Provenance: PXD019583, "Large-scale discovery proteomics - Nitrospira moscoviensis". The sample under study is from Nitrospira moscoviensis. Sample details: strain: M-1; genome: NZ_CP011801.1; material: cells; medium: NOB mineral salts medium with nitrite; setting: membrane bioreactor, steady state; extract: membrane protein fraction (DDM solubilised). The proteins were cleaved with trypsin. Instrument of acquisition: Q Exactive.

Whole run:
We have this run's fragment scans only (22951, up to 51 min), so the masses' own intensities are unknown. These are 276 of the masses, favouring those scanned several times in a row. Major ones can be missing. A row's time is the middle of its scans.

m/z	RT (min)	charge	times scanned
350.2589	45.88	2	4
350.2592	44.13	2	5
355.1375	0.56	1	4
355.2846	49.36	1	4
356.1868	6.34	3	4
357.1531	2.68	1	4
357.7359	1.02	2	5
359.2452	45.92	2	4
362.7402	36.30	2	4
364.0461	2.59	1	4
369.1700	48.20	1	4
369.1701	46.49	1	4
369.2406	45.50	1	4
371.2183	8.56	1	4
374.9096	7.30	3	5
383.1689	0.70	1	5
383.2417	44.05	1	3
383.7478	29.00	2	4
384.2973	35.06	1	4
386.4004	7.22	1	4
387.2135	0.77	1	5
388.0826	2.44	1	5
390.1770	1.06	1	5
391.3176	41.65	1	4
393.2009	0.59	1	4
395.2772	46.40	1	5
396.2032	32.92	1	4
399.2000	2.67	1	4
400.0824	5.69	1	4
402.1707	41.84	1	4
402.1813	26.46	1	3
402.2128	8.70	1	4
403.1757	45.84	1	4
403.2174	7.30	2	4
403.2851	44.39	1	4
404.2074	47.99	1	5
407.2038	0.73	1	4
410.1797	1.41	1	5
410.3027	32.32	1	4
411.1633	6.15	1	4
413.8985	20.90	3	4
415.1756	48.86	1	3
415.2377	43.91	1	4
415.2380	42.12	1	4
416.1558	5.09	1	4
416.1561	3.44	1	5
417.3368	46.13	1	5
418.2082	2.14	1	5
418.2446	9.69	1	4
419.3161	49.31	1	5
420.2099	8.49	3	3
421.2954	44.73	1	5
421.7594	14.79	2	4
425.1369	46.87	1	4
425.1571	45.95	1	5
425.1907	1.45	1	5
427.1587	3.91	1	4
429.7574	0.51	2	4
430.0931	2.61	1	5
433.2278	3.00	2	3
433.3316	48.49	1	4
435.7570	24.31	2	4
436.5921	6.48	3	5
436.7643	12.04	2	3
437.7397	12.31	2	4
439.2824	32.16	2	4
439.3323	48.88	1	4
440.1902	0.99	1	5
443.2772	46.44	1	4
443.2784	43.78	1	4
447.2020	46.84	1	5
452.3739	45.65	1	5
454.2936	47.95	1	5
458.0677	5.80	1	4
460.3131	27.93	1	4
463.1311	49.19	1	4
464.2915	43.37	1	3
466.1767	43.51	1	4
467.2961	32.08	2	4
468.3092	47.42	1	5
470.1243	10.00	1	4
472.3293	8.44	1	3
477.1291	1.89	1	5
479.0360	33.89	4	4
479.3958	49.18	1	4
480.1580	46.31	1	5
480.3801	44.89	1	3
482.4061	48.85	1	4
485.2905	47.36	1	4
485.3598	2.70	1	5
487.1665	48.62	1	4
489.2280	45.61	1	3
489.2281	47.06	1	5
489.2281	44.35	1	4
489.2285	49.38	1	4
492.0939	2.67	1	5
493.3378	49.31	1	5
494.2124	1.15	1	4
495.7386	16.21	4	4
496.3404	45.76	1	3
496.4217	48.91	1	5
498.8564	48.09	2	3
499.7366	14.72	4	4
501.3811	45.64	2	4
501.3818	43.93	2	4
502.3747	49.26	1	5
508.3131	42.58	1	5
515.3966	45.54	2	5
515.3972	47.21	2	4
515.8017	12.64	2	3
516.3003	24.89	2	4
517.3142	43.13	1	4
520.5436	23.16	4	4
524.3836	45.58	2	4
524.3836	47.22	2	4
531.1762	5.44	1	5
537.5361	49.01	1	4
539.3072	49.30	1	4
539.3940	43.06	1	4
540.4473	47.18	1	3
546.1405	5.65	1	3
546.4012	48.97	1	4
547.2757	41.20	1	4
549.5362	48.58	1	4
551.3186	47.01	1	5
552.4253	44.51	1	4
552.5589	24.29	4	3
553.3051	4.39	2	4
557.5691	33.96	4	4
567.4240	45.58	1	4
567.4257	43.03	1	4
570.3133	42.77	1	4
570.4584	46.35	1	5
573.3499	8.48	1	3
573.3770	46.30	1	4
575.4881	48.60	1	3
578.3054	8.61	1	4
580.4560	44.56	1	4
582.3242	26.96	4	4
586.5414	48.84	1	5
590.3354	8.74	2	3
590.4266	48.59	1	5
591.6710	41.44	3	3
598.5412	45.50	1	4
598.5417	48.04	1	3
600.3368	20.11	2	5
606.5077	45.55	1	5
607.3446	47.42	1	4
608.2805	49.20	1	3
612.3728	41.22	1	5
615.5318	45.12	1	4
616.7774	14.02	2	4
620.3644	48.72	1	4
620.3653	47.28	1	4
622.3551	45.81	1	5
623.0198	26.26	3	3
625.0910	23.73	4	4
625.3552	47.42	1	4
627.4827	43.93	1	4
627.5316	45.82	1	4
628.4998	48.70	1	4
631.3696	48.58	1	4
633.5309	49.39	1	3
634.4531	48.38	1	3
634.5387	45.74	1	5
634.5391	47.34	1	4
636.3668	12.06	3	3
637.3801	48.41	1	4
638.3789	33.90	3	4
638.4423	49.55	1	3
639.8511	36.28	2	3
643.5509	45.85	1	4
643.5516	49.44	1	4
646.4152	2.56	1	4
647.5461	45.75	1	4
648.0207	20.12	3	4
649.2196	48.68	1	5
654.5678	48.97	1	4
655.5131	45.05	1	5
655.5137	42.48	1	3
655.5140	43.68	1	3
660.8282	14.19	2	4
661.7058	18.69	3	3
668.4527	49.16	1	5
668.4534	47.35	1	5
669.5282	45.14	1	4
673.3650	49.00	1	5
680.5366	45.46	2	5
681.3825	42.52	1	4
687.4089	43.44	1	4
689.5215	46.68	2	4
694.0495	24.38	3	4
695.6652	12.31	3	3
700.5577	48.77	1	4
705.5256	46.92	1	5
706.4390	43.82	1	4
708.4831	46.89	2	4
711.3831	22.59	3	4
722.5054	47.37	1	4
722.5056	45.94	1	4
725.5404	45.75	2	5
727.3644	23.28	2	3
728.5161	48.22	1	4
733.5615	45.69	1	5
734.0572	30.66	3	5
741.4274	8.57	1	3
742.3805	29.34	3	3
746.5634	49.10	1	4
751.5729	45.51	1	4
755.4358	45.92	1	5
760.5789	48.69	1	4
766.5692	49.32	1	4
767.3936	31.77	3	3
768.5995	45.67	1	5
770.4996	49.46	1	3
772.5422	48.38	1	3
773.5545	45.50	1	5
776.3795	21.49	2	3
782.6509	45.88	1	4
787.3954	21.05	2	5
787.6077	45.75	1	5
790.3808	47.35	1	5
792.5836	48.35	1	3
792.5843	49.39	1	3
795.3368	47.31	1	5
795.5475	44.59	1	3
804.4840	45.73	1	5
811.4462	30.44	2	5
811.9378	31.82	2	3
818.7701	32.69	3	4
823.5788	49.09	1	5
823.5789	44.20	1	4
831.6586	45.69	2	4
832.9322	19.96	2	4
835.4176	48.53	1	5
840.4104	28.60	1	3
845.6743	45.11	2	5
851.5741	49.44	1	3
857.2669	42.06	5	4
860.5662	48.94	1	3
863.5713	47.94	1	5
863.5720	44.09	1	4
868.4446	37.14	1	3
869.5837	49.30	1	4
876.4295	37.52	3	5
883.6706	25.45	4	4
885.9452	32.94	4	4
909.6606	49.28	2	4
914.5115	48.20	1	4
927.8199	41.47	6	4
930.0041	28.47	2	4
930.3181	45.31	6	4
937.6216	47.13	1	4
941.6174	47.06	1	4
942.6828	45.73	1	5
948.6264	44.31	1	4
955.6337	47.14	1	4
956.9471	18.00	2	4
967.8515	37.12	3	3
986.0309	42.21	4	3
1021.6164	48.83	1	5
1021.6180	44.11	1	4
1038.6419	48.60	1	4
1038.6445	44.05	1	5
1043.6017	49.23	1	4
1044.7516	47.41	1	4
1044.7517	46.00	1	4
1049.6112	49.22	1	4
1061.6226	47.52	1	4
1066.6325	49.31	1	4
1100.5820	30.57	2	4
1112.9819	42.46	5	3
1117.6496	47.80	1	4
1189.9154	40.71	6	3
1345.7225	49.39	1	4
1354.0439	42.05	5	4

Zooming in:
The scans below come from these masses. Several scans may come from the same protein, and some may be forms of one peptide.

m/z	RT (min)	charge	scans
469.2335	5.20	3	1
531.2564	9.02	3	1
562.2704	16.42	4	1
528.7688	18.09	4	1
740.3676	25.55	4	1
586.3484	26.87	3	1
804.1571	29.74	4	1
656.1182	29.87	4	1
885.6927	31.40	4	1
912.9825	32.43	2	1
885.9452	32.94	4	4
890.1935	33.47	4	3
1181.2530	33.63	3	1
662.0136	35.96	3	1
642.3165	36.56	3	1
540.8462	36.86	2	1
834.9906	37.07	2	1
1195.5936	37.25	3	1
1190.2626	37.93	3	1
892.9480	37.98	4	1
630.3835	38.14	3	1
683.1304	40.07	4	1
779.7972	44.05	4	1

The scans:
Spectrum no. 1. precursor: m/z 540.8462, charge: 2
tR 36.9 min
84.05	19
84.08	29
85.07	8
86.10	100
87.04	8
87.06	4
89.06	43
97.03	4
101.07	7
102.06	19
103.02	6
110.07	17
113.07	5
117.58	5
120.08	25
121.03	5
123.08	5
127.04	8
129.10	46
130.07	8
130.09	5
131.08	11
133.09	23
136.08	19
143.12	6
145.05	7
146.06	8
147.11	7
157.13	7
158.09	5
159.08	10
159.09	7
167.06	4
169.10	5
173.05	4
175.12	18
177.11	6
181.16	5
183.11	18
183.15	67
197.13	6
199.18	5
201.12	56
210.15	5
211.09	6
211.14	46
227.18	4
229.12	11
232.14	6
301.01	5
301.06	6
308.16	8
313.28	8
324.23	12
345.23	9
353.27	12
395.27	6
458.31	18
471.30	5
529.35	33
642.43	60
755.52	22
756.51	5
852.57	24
Best match: EVPLLALIGR
ID confidence: 99%
Protein: Glycogen synthase (glgA, A0A0K2GFS6)
Labelled peaks:
y1 175.12
y2 232.14
y3 345.23
y4 458.31
y5 529.35
y6 642.43
y7 755.52
y8 852.57
b2 229.12
y1-NH3 158.09
b3-H2O 308.16
a1 102.06
a2 201.12
internal-PLL 324.23
internal-PLLA 395.27
E-H2O immonium 84.05
L/I immonium 86.10

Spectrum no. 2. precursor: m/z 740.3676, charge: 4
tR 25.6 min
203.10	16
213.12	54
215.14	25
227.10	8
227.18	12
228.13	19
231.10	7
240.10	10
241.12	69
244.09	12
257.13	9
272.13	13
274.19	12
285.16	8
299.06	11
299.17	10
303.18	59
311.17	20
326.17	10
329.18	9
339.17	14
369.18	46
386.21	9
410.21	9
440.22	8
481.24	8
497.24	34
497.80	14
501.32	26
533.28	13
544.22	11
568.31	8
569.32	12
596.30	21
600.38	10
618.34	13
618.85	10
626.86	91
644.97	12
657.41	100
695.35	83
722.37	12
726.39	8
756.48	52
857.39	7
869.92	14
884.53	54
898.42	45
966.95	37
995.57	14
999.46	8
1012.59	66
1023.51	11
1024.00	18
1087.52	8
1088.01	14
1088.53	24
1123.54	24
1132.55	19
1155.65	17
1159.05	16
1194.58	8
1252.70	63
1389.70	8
Best match: LTEGGLAAAEIHGYADTRPVMANTTDAGR
ID confidence: 90%
Protein: Putative Outer membrane protein, OmpA/MotB family (NITMOv2_0198, A0A0K2G6R5)
Labelled peaks:
y3 303.18
y11 1132.55
y13 1389.70
y13^2 695.35
y16^2 869.92
y17^2 898.42
y18^2 966.95
y18^3 644.97
y19^2 1023.51
y20^2 1088.01
y21^2 1123.54
y22^2 1159.05
y23^2 1194.58
b2 215.14
b3-H2O 326.17
b5-H2O 440.22
internal-GGL 228.13
internal-EGG 244.09
internal-AAE 272.13
internal-GGLA 299.17

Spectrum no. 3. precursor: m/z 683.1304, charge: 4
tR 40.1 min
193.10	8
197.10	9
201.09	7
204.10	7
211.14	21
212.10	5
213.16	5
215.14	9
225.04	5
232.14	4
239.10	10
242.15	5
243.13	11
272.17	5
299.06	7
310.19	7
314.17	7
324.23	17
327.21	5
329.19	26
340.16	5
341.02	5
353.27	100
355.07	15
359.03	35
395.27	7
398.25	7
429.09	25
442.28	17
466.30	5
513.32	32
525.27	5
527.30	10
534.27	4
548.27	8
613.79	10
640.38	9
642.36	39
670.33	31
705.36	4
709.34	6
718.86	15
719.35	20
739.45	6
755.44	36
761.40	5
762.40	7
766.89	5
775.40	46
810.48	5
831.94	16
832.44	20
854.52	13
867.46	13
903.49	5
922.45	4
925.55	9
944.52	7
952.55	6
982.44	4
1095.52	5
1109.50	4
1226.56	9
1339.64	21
Best match: GYSLTGHHEIMLPLLAAAVIEALGRP
ID confidence: 99%
Protein: Uncharacterized protein (NITMOv2_4623, A0A0K2GJG6)
Labelled peaks:
y2 272.17
y3 329.19
y4 442.28
y5 513.32
y6 642.36
y7 755.44
y8 854.52
y9 925.55
b9 982.44
b10 1095.52
b10^2 548.27
b11 1226.56
b11^2 613.79
b12 1339.64
b12^2 670.33
b13^2 718.86
b14^2 775.40
b15^2 831.94
b16^2 867.46
a2 193.10
internal-EA 201.09
internal-LP 211.14
internal-VI 213.16
internal-LT 215.14
internal-AAV 242.15
internal-IEA 314.17
internal-LPL 324.23
internal-LGR 327.21
internal-PLLA 395.27
internal-ALGR 398.25
internal-PLLAA 466.30
b13^2 13C 719.35
b15^2 13C 832.44

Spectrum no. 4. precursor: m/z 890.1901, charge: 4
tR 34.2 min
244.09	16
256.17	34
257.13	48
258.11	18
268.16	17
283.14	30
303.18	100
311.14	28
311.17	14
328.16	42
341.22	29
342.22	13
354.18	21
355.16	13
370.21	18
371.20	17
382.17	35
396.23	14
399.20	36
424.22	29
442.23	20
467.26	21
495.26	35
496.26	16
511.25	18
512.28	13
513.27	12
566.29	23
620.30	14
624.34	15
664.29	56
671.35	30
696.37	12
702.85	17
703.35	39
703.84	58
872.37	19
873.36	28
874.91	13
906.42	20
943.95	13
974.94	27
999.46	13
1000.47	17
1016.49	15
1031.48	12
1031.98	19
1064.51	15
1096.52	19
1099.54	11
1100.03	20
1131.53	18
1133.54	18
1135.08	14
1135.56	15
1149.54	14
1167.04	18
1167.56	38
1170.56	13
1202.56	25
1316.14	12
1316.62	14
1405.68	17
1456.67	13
Best match: AANAALALTEGGLAAAEIHGYADTRPVM[Oxidation]ANTTDAGR with an M+1 precursor
ID confidence: 30%
Close rivals: AAN[Deamidated]AALALTEGGLAAAEIHGYADTRPVM[Oxidation]ANTTDAGR (5%); something unlisted (65%)
The extra dalton could be deamidation or an isotope peak.
Protein: Putative Outer membrane protein, OmpA/MotB family (NITMOv2_0198, A0A0K2G6R5), if the peptide is right
Labelled peaks, assuming the first:
y3 303.18
y6 620.30
y13 1405.68
y13^2 703.35
y17^2 906.42
y18^2 974.94
y19^2 1031.48
y21^2 1131.53
y22^2 1167.04
y23^2 1202.56
y26^2 1316.14
b3 257.13
b4 328.16
b5 399.20
b6 512.28
y13-CH4SO^2 671.35
y21-CH4SO^2 1099.54
b4-NH3 311.14
b5-NH3 382.17
b6-NH3 495.26
b7-NH3 566.29
internal-EGG 244.09
internal-AAL 256.17
internal-NAAL 370.21
y19^2 13C 1031.98
y21-CH4SO^2 13C 1100.03

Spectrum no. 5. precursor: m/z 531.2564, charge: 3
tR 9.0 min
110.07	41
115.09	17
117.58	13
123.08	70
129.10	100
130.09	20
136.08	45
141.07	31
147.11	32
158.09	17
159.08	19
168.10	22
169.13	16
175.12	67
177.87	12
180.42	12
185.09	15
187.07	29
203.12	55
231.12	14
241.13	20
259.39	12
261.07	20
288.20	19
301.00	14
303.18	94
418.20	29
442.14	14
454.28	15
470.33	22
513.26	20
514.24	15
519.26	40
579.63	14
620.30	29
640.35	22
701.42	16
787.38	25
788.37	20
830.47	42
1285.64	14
Best match: ADTRPVM[Oxidation]ANTTDAGR
ID confidence: 99%
Protein: Putative Outer membrane protein, OmpA/MotB family (NITMOv2_0198, A0A0K2G6R5)
Labelled peaks:
y1 175.12
y3 303.18
y4 418.20
y5 519.26
y6 620.30
b2 187.07
b6 640.35
b7 787.38
y1-NH3 158.09
y8-NH3 788.37
a2 159.08

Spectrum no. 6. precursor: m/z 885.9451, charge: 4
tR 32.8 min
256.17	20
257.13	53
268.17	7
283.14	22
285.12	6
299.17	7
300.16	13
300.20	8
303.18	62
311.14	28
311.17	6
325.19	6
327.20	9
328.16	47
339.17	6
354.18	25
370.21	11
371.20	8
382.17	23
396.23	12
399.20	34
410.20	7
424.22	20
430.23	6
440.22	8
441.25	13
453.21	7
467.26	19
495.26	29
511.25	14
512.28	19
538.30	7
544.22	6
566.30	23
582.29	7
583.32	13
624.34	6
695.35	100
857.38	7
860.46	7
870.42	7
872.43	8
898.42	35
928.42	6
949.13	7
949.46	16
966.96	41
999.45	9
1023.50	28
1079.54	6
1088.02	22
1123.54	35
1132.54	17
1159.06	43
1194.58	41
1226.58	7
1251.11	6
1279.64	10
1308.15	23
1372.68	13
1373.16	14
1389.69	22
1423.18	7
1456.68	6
Relative to scan 2, this peptide measures about 582.31 Da heavier. The peaks in common include scan 2's y13^2, y17^2, y18^2, y19^2, y20^2, y21^2, y22^2 and y23^2.
Best match: AANAALALTEGGLAAAEIHGYADTRPVMANTTDAGR
ID confidence: 99%
Protein: Putative Outer membrane protein, OmpA/MotB family (NITMOv2_0198, A0A0K2G6R5)
Labelled peaks:
y3 303.18
y11 1132.54
y13 1389.69
y13^2 695.35
y17^2 898.42
y18^2 966.96
y19^2 1023.50
y20^2 1088.02
y21^2 1123.54
y22^2 1159.06
y23^2 1194.58
y24^2 1251.11
y25^2 1279.64
y26^2 1308.15
y26^3 872.43
y28^2 1423.18
y28^3 949.13
b3 257.13
b4 328.16
b5 399.20
b6 512.28
b7 583.32
b4-NH3 311.14
b5-NH3 382.17
b6-NH3 495.26
b7-NH3 566.30
a4 300.16
a5 371.20
internal-AAL 256.17
internal-GGLA 299.17
internal-AALA 327.20
internal-NAAL 370.21
y28^3 13C 949.46

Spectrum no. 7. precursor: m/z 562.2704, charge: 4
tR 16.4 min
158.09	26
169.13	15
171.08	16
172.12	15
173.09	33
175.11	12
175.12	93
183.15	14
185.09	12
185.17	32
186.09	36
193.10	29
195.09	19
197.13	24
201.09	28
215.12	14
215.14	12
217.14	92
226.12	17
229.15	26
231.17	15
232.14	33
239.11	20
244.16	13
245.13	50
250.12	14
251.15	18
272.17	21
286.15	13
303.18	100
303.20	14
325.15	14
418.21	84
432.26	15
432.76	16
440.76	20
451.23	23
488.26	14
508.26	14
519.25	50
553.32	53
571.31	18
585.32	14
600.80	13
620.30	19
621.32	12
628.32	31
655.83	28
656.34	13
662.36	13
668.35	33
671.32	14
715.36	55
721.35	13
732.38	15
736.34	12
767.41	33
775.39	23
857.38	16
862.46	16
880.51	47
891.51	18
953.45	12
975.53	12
Against scan 5, the neutral mass is about 654.31 Da heavier. Shared peaks include scan 5's y1, y3, y4, y5 and y6.
Best match: AEIHGYADTRPVMANTTDAGR
ID confidence: 99%
Protein: Putative Outer membrane protein, OmpA/MotB family (NITMOv2_0198, A0A0K2G6R5)
Labelled peaks:
y1 175.12
y2 232.14
y3 303.18
y4 418.21
y5 519.25
y6 620.30
b2 201.09
b4 451.23
b4^2 226.12
b5 508.26
b6 671.32
b8 857.38
b12^2 655.83
b13^2 721.35
y1-NH3 158.09
y2-NH3 215.12
a2 173.09

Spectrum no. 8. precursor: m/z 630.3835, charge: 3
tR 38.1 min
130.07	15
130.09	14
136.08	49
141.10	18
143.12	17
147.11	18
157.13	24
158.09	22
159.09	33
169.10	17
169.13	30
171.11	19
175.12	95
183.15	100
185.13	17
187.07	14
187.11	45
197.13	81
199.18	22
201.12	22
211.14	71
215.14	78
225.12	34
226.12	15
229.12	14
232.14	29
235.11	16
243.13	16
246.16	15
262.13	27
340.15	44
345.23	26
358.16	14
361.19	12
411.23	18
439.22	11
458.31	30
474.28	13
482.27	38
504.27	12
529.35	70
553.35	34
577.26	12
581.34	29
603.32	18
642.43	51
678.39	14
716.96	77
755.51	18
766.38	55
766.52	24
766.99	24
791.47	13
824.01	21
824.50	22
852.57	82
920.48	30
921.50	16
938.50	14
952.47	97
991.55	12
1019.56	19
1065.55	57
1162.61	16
Against scan 1, this peptide measures about 808.45 Da heavier. Recurring here: scan 1's y1, y2, y3, y4, y5, y6, y7 and y8.
Best match: ELDVPVREVPLLALIGR
ID confidence: 99%
Protein: Glycogen synthase (glgA, A0A0K2GFS6)
Labelled peaks:
y1 175.12
y2 232.14
y3 345.23
y4 458.31
y5 529.35
y6 642.43
y7 755.51
y8 852.57
y13^2 716.96
b2 243.13
b3 358.16
b8 938.50
y1-NH3 158.09
b2-H2O 225.12
b3-H2O 340.15
b4-H2O 439.22
b8-H2O 920.48
b9-H2O 1019.56
a2 215.14
internal-PVRE 482.27
internal-PVREV 581.34
internal-PVREVP 678.39

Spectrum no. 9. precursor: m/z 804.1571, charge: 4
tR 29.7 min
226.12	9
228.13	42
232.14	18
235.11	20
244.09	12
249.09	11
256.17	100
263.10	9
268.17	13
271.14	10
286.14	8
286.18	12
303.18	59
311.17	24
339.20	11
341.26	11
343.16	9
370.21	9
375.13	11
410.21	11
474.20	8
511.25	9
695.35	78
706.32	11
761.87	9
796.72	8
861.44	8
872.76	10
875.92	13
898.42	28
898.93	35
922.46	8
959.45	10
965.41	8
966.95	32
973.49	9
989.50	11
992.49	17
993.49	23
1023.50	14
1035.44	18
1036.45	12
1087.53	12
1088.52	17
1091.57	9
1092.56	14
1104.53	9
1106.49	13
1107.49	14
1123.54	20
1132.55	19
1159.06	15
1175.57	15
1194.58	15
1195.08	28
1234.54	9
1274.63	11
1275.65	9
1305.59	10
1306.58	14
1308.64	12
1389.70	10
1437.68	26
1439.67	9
Against scan 2, the neutral mass is about 255.16 Da heavier. Recurring here: scan 2's y13, y13^2, y17^2, y18^2, y19^2, y21^2, y22^2 and y23^2.
Best match: ALALTEGGLAAAEIHGYADTRPVMANTTDAGR
ID confidence: 90%
Protein: Putative Outer membrane protein, OmpA/MotB family (NITMOv2_0198, A0A0K2G6R5)
Labelled peaks:
y2 232.14
y3 303.18
y11 1132.55
y13 1389.70
y13^2 695.35
y17^2 898.42
y18^2 966.95
y19^2 1023.50
y21^2 1123.54
y22^2 1159.06
y23^2 1194.58
y23^3 796.72
b3 256.17
internal-GGL 228.13
internal-EGG 244.09
internal-ALT-H2O 268.17
internal-ALT 286.18
internal-AAAE 343.16
y17^2 13C 898.93
y23^2 13C 1195.08

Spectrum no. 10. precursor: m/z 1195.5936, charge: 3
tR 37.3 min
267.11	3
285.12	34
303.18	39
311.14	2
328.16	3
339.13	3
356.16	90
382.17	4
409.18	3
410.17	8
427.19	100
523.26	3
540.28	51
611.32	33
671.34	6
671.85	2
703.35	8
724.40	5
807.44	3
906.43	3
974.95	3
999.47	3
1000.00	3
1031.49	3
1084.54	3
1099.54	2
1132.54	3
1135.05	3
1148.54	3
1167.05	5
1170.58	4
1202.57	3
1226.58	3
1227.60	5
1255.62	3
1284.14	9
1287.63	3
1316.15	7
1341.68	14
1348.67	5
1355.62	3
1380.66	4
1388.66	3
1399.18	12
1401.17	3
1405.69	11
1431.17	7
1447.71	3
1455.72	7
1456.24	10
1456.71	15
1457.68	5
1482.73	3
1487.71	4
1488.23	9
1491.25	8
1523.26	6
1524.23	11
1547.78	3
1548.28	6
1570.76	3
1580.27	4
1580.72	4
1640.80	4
Best match: [Formyl]-AANAALALTEGGLAAAEIHGYADTRPVM[Oxidation]ANTTDAGR
ID confidence: 40%
Close rivals: something unlisted (60%)
Protein: Putative Outer membrane protein, OmpA/MotB family (NITMOv2_0198, A0A0K2G6R5), if the peptide is right
Labelled peaks:
y3 303.18
y11 1148.54
y13 1405.69
y13^2 703.35
y17^2 906.43
y18^2 974.95
y19^2 1031.49
y22^2 1167.05
y23^2 1202.57
y25^2 1287.63
y26^2 1316.15
y27^2 1380.66
y28^2 1431.17
y29^2 1487.71
b3 285.12
b4 356.16
b5 427.19
b6 540.28
b7 611.32
b8 724.40
y11-CH4SO 1084.54
y13-CH4SO 1341.68
y13-NH3 1388.66
y14-CH4SO 1456.71
y22-CH4SO^2 1135.05
y23-CH4SO^2 1170.58
y25-CH4SO^2 1255.62
y26-CH4SO^2 1284.14
y27-CH4SO^2 1348.67
y28-CH4SO^2 1399.18
y29-CH4SO^2 1455.72
b3-H2O 267.11
b4-NH3 339.13
b5-H2O 409.18
b5-NH3 410.17
b6-NH3 523.26
b9-H2O 807.44
b24-NH3^2 1132.54
a4 328.16
y29^2 13C 1488.23

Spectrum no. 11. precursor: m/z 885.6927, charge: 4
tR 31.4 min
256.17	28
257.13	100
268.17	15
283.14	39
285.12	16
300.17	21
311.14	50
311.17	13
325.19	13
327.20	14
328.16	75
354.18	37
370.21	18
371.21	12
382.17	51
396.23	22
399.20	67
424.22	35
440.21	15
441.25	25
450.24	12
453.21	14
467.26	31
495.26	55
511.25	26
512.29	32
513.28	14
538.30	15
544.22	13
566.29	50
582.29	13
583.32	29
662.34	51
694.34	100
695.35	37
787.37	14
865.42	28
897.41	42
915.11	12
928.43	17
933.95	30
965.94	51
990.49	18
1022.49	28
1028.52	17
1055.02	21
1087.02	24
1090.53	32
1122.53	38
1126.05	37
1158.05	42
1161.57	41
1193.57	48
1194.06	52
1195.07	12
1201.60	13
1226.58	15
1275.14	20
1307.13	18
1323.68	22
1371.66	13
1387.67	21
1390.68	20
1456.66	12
Best match: no confident match

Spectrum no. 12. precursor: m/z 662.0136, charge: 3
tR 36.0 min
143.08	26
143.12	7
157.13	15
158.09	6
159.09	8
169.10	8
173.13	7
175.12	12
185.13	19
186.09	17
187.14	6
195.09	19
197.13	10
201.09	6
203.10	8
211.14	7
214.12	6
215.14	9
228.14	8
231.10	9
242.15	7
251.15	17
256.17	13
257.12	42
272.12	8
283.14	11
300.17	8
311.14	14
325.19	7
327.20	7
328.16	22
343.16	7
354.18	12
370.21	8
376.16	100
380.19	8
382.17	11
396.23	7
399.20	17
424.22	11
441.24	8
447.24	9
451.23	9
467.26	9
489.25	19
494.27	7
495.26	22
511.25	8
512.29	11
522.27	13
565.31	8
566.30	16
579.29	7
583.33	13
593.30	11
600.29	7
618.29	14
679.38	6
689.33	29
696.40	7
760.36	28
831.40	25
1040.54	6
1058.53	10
Compared with scan 6, this peptide measures about 1556.73 Da lighter. The peaks in common include that scan's b3, b4, b5, b6 and b7.
Best match: AANAALALTEGGLAAAEIHGY
ID confidence: 99%
Protein: Putative Outer membrane protein, OmpA/MotB family (NITMOv2_0198, A0A0K2G6R5)
Labelled peaks:
y3 376.16
y4 489.25
y5 618.29
y6 689.33
y7 760.36
y8 831.40
y11 1058.53
b2 143.08
b3 257.12
b4 328.16
b5 399.20
b6 512.29
b7 583.33
b8 696.40
b12 1040.54
y5-H2O 600.29
b4-NH3 311.14
b5-NH3 382.17
b6-H2O 494.27
b6-NH3 495.26
b7-H2O 565.31
b7-NH3 566.30
b8-NH3 679.38
a4 300.17
internal-AL-CO 157.13
internal-AN-CO 158.09
internal-AL 185.13
internal-AN 186.09
internal-LT-CO 187.14
internal-HG 195.09
internal-LT-H2O 197.13
internal-AE 201.09
internal-TE-CO 203.10
internal-AAA 214.12
internal-LT 215.14
internal-GGL 228.14
internal-TE 231.10
internal-GLA 242.15
internal-IH 251.15
internal-AAL 256.17
internal-AAE 272.12
internal-AALA 327.20
internal-AAAE 343.16
internal-NAAL 370.21
internal-EIH 380.19
internal-AEIH 451.23

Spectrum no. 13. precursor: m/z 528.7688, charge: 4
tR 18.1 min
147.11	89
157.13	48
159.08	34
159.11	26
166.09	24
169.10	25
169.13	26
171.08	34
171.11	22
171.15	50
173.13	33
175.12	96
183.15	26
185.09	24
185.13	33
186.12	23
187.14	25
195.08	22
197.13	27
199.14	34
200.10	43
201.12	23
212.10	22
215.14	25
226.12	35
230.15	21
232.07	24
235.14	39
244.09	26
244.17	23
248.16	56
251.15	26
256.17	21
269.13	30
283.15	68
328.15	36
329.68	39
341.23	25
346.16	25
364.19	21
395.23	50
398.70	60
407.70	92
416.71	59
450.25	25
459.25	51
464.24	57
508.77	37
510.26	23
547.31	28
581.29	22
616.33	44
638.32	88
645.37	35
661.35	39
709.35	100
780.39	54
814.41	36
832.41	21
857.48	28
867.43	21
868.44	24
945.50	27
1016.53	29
Best match: HAHLAQSSLAQTSAAGADFTK
ID confidence: 99%
Protein: Pentapeptide repeat protein (NITMOv2_3836, A0A0K2GGY8)
Labelled peaks:
y1 147.11
y2 248.16
y3 395.23
y4 510.26
y5 581.29
y6 638.32
y7 709.35
y8 780.39
y9 867.43
b3 346.16
b4 459.25
b6^2 329.68
b8 832.41
b8^2 416.71
b9 945.50
b10 1016.53
b10^2 508.77
y2-H2O 230.15
b3-H2O 328.15
b7-H2O^2 364.19
b8-H2O 814.41
b8-H2O^2 407.70
b9-H2O^2 464.24
internal-LA-CO 157.13
internal-SA 159.08
internal-SL-CO 173.13
internal-LA 185.13
internal-AQ 200.10
internal-SL 201.12
internal-GAD 244.09
internal-HL 251.15
internal-HLAQ 450.25

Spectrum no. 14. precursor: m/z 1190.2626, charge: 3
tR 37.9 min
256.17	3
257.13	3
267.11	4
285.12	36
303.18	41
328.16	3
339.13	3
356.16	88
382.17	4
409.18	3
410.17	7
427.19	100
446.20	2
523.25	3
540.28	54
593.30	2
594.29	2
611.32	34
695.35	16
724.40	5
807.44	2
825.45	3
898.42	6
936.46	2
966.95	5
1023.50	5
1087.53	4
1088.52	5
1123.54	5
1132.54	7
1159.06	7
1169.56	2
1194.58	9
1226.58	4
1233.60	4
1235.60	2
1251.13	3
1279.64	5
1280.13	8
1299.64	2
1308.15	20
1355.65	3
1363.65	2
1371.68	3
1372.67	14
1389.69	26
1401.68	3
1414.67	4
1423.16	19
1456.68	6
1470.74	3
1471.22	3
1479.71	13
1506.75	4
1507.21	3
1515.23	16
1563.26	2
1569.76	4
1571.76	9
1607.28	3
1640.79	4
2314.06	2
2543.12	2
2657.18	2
Compared with scan 6, this peptide measures about 28.01 Da heavier. Recurring here: that scan's y19^2, y21^2, y22^2, y23^2, y24^2, y25^2, y26^2 and y28^2.
Best match: [Formyl]-AANAALALTEGGLAAAEIHGYADTRPVMANTTDAGR
ID confidence: 85%
Close rivals: something unlisted (15%)
Protein: Putative Outer membrane protein, OmpA/MotB family (NITMOv2_0198, A0A0K2G6R5)
Labelled peaks:
y3 303.18
y11 1132.54
y13 1389.69
y13^2 695.35
y17^2 898.42
y18^2 966.95
y19^2 1023.50
y21^2 1123.54
y22^2 1159.06
y23^2 1194.58
y24^2 1251.13
y25^2 1279.64
y26^2 1308.15
y27^2 1372.67
y28^2 1423.16
y29^2 1479.71
y30^2 1515.23
y32^2 1607.28
b3 285.12
b4 356.16
b5 427.19
b6 540.28
b7 611.32
b8 724.40
b9 825.45
y13-H2O 1371.68
y26-NH3^2 1299.64
y27-H2O^2 1363.65
y28-NH3^2 1414.67
y29-H2O^2 1470.74
y29-NH3^2 1471.22
y31-NH3^2 1563.26
b3-H2O 267.11
b4-NH3 339.13
b5-H2O 409.18
b5-NH3 410.17
b6-NH3 523.25
b7-H2O 593.30
b7-NH3 594.29
b9-H2O 807.44
b17-NH3 1506.75
a3 257.13
a4 328.16
internal-AAL 256.17

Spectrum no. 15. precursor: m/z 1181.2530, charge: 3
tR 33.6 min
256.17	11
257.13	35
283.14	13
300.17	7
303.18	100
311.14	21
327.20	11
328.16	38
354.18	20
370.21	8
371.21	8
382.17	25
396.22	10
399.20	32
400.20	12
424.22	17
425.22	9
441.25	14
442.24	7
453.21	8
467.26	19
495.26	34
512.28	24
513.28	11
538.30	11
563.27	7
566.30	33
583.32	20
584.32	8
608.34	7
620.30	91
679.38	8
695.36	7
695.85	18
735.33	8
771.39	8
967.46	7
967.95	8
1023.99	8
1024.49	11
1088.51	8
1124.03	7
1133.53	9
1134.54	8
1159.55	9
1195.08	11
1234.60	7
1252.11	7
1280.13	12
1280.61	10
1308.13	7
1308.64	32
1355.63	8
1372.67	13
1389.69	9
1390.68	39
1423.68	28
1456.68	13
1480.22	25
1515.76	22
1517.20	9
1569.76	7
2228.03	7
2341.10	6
Against scan 6, this peptide measures about 0.99 Da heavier. Recurring here: that scan's b3, b4, b5, b6, b7 and y3. Moved by the same mass, divided by the ion's charge: that scan's y11 to 1133.53, y13 to 1390.68, y13^2 to 695.85, y18^2 to 967.46, y19^2 to 1023.99.
Best match: AANAALALTEGGLAAAEIHGYADTRPVMAN[Deamidated]TTDAGR
ID confidence: 99%
Protein: Putative Outer membrane protein, OmpA/MotB family (NITMOv2_0198, A0A0K2G6R5)
Labelled peaks:
y3 303.18
y6 620.30
y7 735.33
y11 1133.53
y13 1390.68
y13^2 695.85
y18^2 967.46
y19^2 1023.99
y20^2 1088.51
y21^2 1124.03
y22^2 1159.55
y23^2 1195.08
y25^2 1280.13
y26^2 1308.64
y28^2 1423.68
y29^2 1480.22
y30^2 1515.76
b3 257.13
b4 328.16
b5 399.20
b6 512.28
b7 583.32
y4-H2O 400.20
y13-H2O 1372.67
b4-NH3 311.14
b5-NH3 382.17
b6-NH3 495.26
b7-NH3 566.30
b8-NH3 679.38
a4 300.17
a5 371.21
internal-AAL 256.17
internal-AALA 327.20
internal-NAAL 370.21
y19^2 13C 1024.49

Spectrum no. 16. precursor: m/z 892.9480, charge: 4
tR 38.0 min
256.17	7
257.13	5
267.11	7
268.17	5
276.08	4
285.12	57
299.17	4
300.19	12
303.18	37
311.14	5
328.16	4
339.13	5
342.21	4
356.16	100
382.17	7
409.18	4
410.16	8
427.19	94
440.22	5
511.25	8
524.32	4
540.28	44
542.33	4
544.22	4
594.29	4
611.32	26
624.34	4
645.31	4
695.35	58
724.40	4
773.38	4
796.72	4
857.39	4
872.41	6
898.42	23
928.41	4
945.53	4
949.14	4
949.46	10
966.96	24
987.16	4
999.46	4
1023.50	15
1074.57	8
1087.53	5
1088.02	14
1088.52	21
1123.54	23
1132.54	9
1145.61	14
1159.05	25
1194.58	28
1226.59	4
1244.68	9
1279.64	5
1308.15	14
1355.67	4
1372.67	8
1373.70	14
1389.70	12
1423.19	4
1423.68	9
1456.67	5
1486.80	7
Same neutral mass as scan 14, in a different charge state and at about the same time. The peaks in common include that scan's y19^2, y21^2, y22^2, y23^2, y25^2, y26^2, y27^2 and y28^2.
Best match: [Formyl]-AANAALALTEGGLAAAEIHGYADTRPVMANTTDAGR
ID confidence: 90%
Protein: Putative Outer membrane protein, OmpA/MotB family (NITMOv2_0198, A0A0K2G6R5)
Labelled peaks:
y3 303.18
y11 1132.54
y13 1389.70
y13^2 695.35
y17^2 898.42
y18^2 966.96
y19^2 1023.50
y20^2 1088.02
y21^2 1123.54
y22^2 1159.05
y23^2 1194.58
y23^3 796.72
y25^2 1279.64
y26^2 1308.15
y27^2 1372.67
y28^2 1423.19
b3 285.12
b4 356.16
b5 427.19
b6 540.28
b7 611.32
b8 724.40
b3-H2O 267.11
b4-NH3 339.13
b5-H2O 409.18
b5-NH3 410.16
b7-NH3 594.29
b28-H2O^2 1373.70
a3 257.13
a4 328.16
internal-AAL 256.17
internal-GGLA 299.17
y20^2 13C 1088.52

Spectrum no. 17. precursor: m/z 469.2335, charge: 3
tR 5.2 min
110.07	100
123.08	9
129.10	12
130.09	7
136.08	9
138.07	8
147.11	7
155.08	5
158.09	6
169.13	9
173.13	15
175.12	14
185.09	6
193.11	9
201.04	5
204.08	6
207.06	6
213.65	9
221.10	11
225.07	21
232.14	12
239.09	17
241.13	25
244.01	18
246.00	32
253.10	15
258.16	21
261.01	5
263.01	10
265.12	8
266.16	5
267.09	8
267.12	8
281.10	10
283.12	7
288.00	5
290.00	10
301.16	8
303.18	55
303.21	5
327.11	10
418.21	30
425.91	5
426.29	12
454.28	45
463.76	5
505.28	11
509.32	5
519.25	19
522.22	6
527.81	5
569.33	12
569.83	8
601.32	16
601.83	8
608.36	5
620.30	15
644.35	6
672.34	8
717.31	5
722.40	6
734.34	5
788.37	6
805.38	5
Compared with scan 5, the neutral mass is about 186.07 Da lighter. The peaks in common include that scan's y1, y3, y4, y5 and y6. Shifted by that mass: scan 5's b6 to 454.28 (b4 here), b7 to 601.32 (b5 here).
Best match: TRPVM[Oxidation]ANTTDAGR
ID confidence: 99%
Protein: Putative Outer membrane protein, OmpA/MotB family (NITMOv2_0198, A0A0K2G6R5)
Labelled peaks:
y1 175.12
y2 232.14
y3 303.18
y4 418.21
y5 519.25
y6 620.30
y7 734.34
y8 805.38
b2 258.16
b4 454.28
b5 601.32
b5^2 301.16
b6 672.34
y1-NH3 158.09
y7-NH3 717.31
b2-NH3 241.13
b7-CH4SO 722.40
a4 426.29
a6 644.35

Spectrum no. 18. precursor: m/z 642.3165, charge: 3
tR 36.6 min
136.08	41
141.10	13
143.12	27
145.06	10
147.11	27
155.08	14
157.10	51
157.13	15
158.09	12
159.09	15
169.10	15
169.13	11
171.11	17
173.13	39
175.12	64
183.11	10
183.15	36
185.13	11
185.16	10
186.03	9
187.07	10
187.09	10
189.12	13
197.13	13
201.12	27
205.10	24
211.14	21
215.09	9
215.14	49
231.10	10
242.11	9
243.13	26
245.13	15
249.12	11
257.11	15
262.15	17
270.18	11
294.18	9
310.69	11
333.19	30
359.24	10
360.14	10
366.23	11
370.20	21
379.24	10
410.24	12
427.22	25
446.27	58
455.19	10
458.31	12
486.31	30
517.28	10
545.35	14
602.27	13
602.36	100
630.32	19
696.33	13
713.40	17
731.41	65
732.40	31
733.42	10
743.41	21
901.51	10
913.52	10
Best match: EIMTEEFGSGLEGVLASR
ID confidence: 99%
Protein: Glycogen synthase (glgA, A0A0K2GFS6)
Labelled peaks:
y1 175.12
y2 262.15
y3 333.19
y4 446.27
y5 545.35
y6 602.36
y7 731.41
y9 901.51
b2 243.13
y1-NH3 158.09
y2-NH3 245.13
y7-H2O 713.40
a2 215.14
internal-GVL 270.18
internal-TEE 360.14

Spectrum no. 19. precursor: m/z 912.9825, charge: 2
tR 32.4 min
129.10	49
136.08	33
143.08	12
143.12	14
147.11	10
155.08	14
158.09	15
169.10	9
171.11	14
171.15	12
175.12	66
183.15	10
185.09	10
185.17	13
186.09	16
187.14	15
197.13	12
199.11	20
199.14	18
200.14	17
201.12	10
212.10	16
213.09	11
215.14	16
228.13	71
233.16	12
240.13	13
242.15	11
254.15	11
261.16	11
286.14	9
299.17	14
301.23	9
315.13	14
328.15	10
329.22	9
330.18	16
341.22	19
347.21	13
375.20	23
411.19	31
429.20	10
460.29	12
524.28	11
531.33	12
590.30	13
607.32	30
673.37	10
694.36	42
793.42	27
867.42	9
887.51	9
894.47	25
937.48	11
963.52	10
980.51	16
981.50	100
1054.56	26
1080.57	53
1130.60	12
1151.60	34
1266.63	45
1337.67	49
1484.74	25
Best match: GGILFADAVSTVSPTYAR
ID confidence: 99%
Protein: Glycogen synthase (glgA, A0A0K2GFS6)
Labelled peaks:
y1 175.12
y5 607.32
y6 694.36
y7 793.42
y8 894.47
y9 981.50
y10 1080.57
y11 1151.60
y12 1266.63
y13 1337.67
y14 1484.74
b3 228.13
b4 341.22
y1-NH3 158.09
y5-NH3 590.30
a3 200.14
internal-GI-CO 143.12
internal-GI 171.11
internal-SP 185.09
internal-PT 199.11
internal-TV 201.12
internal-LF-CO 233.16
internal-LF 261.16
internal-DAV 286.14
Y immonium 136.08

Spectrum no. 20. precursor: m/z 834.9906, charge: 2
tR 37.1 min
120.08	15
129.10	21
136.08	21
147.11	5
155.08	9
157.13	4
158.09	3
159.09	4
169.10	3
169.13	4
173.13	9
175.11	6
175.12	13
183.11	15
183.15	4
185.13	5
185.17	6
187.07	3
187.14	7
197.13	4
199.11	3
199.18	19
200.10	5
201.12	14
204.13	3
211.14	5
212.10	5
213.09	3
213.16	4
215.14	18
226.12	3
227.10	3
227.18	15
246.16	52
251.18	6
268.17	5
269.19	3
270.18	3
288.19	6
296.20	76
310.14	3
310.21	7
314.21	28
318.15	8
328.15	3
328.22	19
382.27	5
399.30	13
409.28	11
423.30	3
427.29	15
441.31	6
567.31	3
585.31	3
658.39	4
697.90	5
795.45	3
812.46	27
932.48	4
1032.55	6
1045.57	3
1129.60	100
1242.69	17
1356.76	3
Best match: VTLILPGYPGLLADAR
ID confidence: 99%
Protein: Glycogen synthase (glgA, A0A0K2GFS6)
Labelled peaks:
y1 175.12
y2 246.16
y6 658.39
y8 812.46
y10 1032.55
y11 1129.60
y12 1242.69
b2 201.12
b3 314.21
b4 427.29
y1-NH3 158.09
b2-H2O 183.11
b3-H2O 296.20
b4-H2O 409.28
a2 173.13
a4 399.30
internal-PG 155.08
internal-LA-CO 157.13
internal-LP-CO 183.15
internal-LA 185.13
internal-AD 187.07
internal-TL-CO 187.14
internal-TL-H2O 197.13
internal-LI-CO 199.18
internal-LP 211.14
internal-TL 215.14
internal-LI 227.18
internal-LPG 268.17
internal-TLI-H2O 310.21
internal-PGY 318.15
internal-TLI 328.22
internal-TLIL 441.31
internal-PGLLAD 567.31
internal-PGYPGL 585.31
Y immonium 136.08

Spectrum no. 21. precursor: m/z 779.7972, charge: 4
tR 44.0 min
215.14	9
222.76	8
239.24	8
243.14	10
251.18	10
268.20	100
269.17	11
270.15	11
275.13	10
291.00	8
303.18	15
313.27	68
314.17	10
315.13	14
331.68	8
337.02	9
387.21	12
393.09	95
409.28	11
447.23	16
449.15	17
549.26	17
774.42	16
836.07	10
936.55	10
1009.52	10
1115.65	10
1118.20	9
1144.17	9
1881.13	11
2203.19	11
Best match: none found

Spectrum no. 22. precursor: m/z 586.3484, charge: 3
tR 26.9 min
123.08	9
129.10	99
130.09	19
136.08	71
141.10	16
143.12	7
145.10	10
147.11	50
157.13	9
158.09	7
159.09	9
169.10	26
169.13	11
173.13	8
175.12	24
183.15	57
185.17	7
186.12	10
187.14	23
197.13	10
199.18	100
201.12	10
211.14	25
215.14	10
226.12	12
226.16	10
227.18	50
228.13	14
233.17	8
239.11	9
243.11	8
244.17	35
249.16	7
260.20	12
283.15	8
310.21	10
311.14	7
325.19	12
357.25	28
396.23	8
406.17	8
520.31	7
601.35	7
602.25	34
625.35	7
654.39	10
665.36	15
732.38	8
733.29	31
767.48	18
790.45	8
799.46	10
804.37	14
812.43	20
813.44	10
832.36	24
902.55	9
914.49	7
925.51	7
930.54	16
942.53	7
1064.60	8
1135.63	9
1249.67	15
Best match: LIAPINASDLKTYPLK
ID confidence: 99%
Protein: Uncharacterized protein (NITMOv2_4623, A0A0K2GJG6)
Labelled peaks:
y1 147.11
y2 260.20
y3 357.25
y4 520.31
y9 1064.60
y10 1135.63
y11 1249.67
b2 227.18
y1-H2O 129.10
y1-NH3 130.09
a2 199.18
internal-PIN 325.19
internal-APIN 396.23
Y immonium 136.08

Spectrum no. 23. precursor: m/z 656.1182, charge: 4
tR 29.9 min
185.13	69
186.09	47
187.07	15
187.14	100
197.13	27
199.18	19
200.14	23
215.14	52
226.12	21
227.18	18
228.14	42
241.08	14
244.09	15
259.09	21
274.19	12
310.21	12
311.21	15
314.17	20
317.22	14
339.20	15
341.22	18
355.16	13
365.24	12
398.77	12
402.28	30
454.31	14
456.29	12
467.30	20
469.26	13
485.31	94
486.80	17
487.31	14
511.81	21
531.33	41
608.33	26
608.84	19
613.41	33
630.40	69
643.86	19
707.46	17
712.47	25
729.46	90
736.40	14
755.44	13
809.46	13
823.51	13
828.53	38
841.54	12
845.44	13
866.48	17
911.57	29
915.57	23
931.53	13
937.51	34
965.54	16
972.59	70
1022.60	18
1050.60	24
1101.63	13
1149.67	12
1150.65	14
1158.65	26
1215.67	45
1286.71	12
Best match: none found
A peptide near this m/z would explain some peaks: LTINM[Oxidation]VDRVLFDSGQAQVKPAGLK [z=4] - b2 215.14, y3 317.22, y5 485.31, y6 613.41, y7 712.47, y9 911.57

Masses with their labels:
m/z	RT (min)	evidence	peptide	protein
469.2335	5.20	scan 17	TRPVM[Oxidation]ANTTDAGR	Putative Outer membrane protein, OmpA/MotB family (A0A0K2G6R5)
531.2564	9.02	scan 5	ADTRPVM[Oxidation]ANTTDAGR	Putative Outer membrane protein, OmpA/MotB family (A0A0K2G6R5)
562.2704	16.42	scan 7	AEIHGYADTRPVMANTTDAGR	Putative Outer membrane protein, OmpA/MotB family (A0A0K2G6R5)
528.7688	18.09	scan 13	HAHLAQSSLAQTSAAGADFTK	Pentapeptide repeat protein (A0A0K2GGY8)
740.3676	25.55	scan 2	LTEGGLAAAEIHGYADTRPVMANTTDAGR	Putative Outer membrane protein, OmpA/MotB family (A0A0K2G6R5)
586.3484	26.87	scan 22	LIAPINASDLKTYPLK	Uncharacterized protein (A0A0K2GJG6)
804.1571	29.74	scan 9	ALALTEGGLAAAEIHGYADTRPVMANTTDAGR	Putative Outer membrane protein, OmpA/MotB family (A0A0K2G6R5)
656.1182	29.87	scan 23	unknown	-
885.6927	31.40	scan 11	unknown	-
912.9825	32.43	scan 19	GGILFADAVSTVSPTYAR	glgA
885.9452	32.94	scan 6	AANAALALTEGGLAAAEIHGYADTRPVMANTTDAGR	Putative Outer membrane protein, OmpA/MotB family (A0A0K2G6R5)
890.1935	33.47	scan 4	AANAALALTEGGLAAAEIHGYADTRPVM[Oxidation]ANTTDAGR with an M+1 precursor (only a guess)	Putative Outer membrane protein, OmpA/MotB family (A0A0K2G6R5), if the peptide is right
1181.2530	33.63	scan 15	AANAALALTEGGLAAAEIHGYADTRPVMAN[Deamidated]TTDAGR	Putative Outer membrane protein, OmpA/MotB family (A0A0K2G6R5)
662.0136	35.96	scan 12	AANAALALTEGGLAAAEIHGY	Putative Outer membrane protein, OmpA/MotB family (A0A0K2G6R5)
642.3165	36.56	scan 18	EIMTEEFGSGLEGVLASR	glgA
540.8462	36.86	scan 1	EVPLLALIGR	glgA
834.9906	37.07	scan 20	VTLILPGYPGLLADAR	glgA
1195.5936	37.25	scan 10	[Formyl]-AANAALALTEGGLAAAEIHGYADTRPVM[Oxidation]ANTTDAGR (only a guess)	Putative Outer membrane protein, OmpA/MotB family (A0A0K2G6R5), if the peptide is right
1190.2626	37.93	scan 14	[Formyl]-AANAALALTEGGLAAAEIHGYADTRPVMANTTDAGR	Putative Outer membrane protein, OmpA/MotB family (A0A0K2G6R5)
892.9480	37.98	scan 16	[Formyl]-AANAALALTEGGLAAAEIHGYADTRPVMANTTDAGR	Putative Outer membrane protein, OmpA/MotB family (A0A0K2G6R5)
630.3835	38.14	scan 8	ELDVPVREVPLLALIGR	glgA
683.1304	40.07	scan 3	GYSLTGHHEIMLPLLAAAVIEALGRP	Uncharacterized protein (A0A0K2GJG6)
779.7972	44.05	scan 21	unknown	-

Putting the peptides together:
- Scans 1, 8, 18, 19 and 20: 5 peptides of Glycogen synthase (glgA, A0A0K2GFS6). These scans cover residues 46-61, 220-255 and 301-317 of its 493 residues.
- Scans 2, 5, 6, 7, 9, 12, 14, 15, 16 and 17: 7 peptides of Putative Outer membrane protein, OmpA/MotB family (NITMOv2_0198, A0A0K2G6R5). These scans cover residues 368-403 of its 415 residues. Scans 4 and 10 may belong here too.
- Scans 3 and 22: 2 peptides of Uncharacterized protein (NITMOv2_4623, A0A0K2GJG6). These scans cover residues 17-32 and 307-332 of its 332 residues.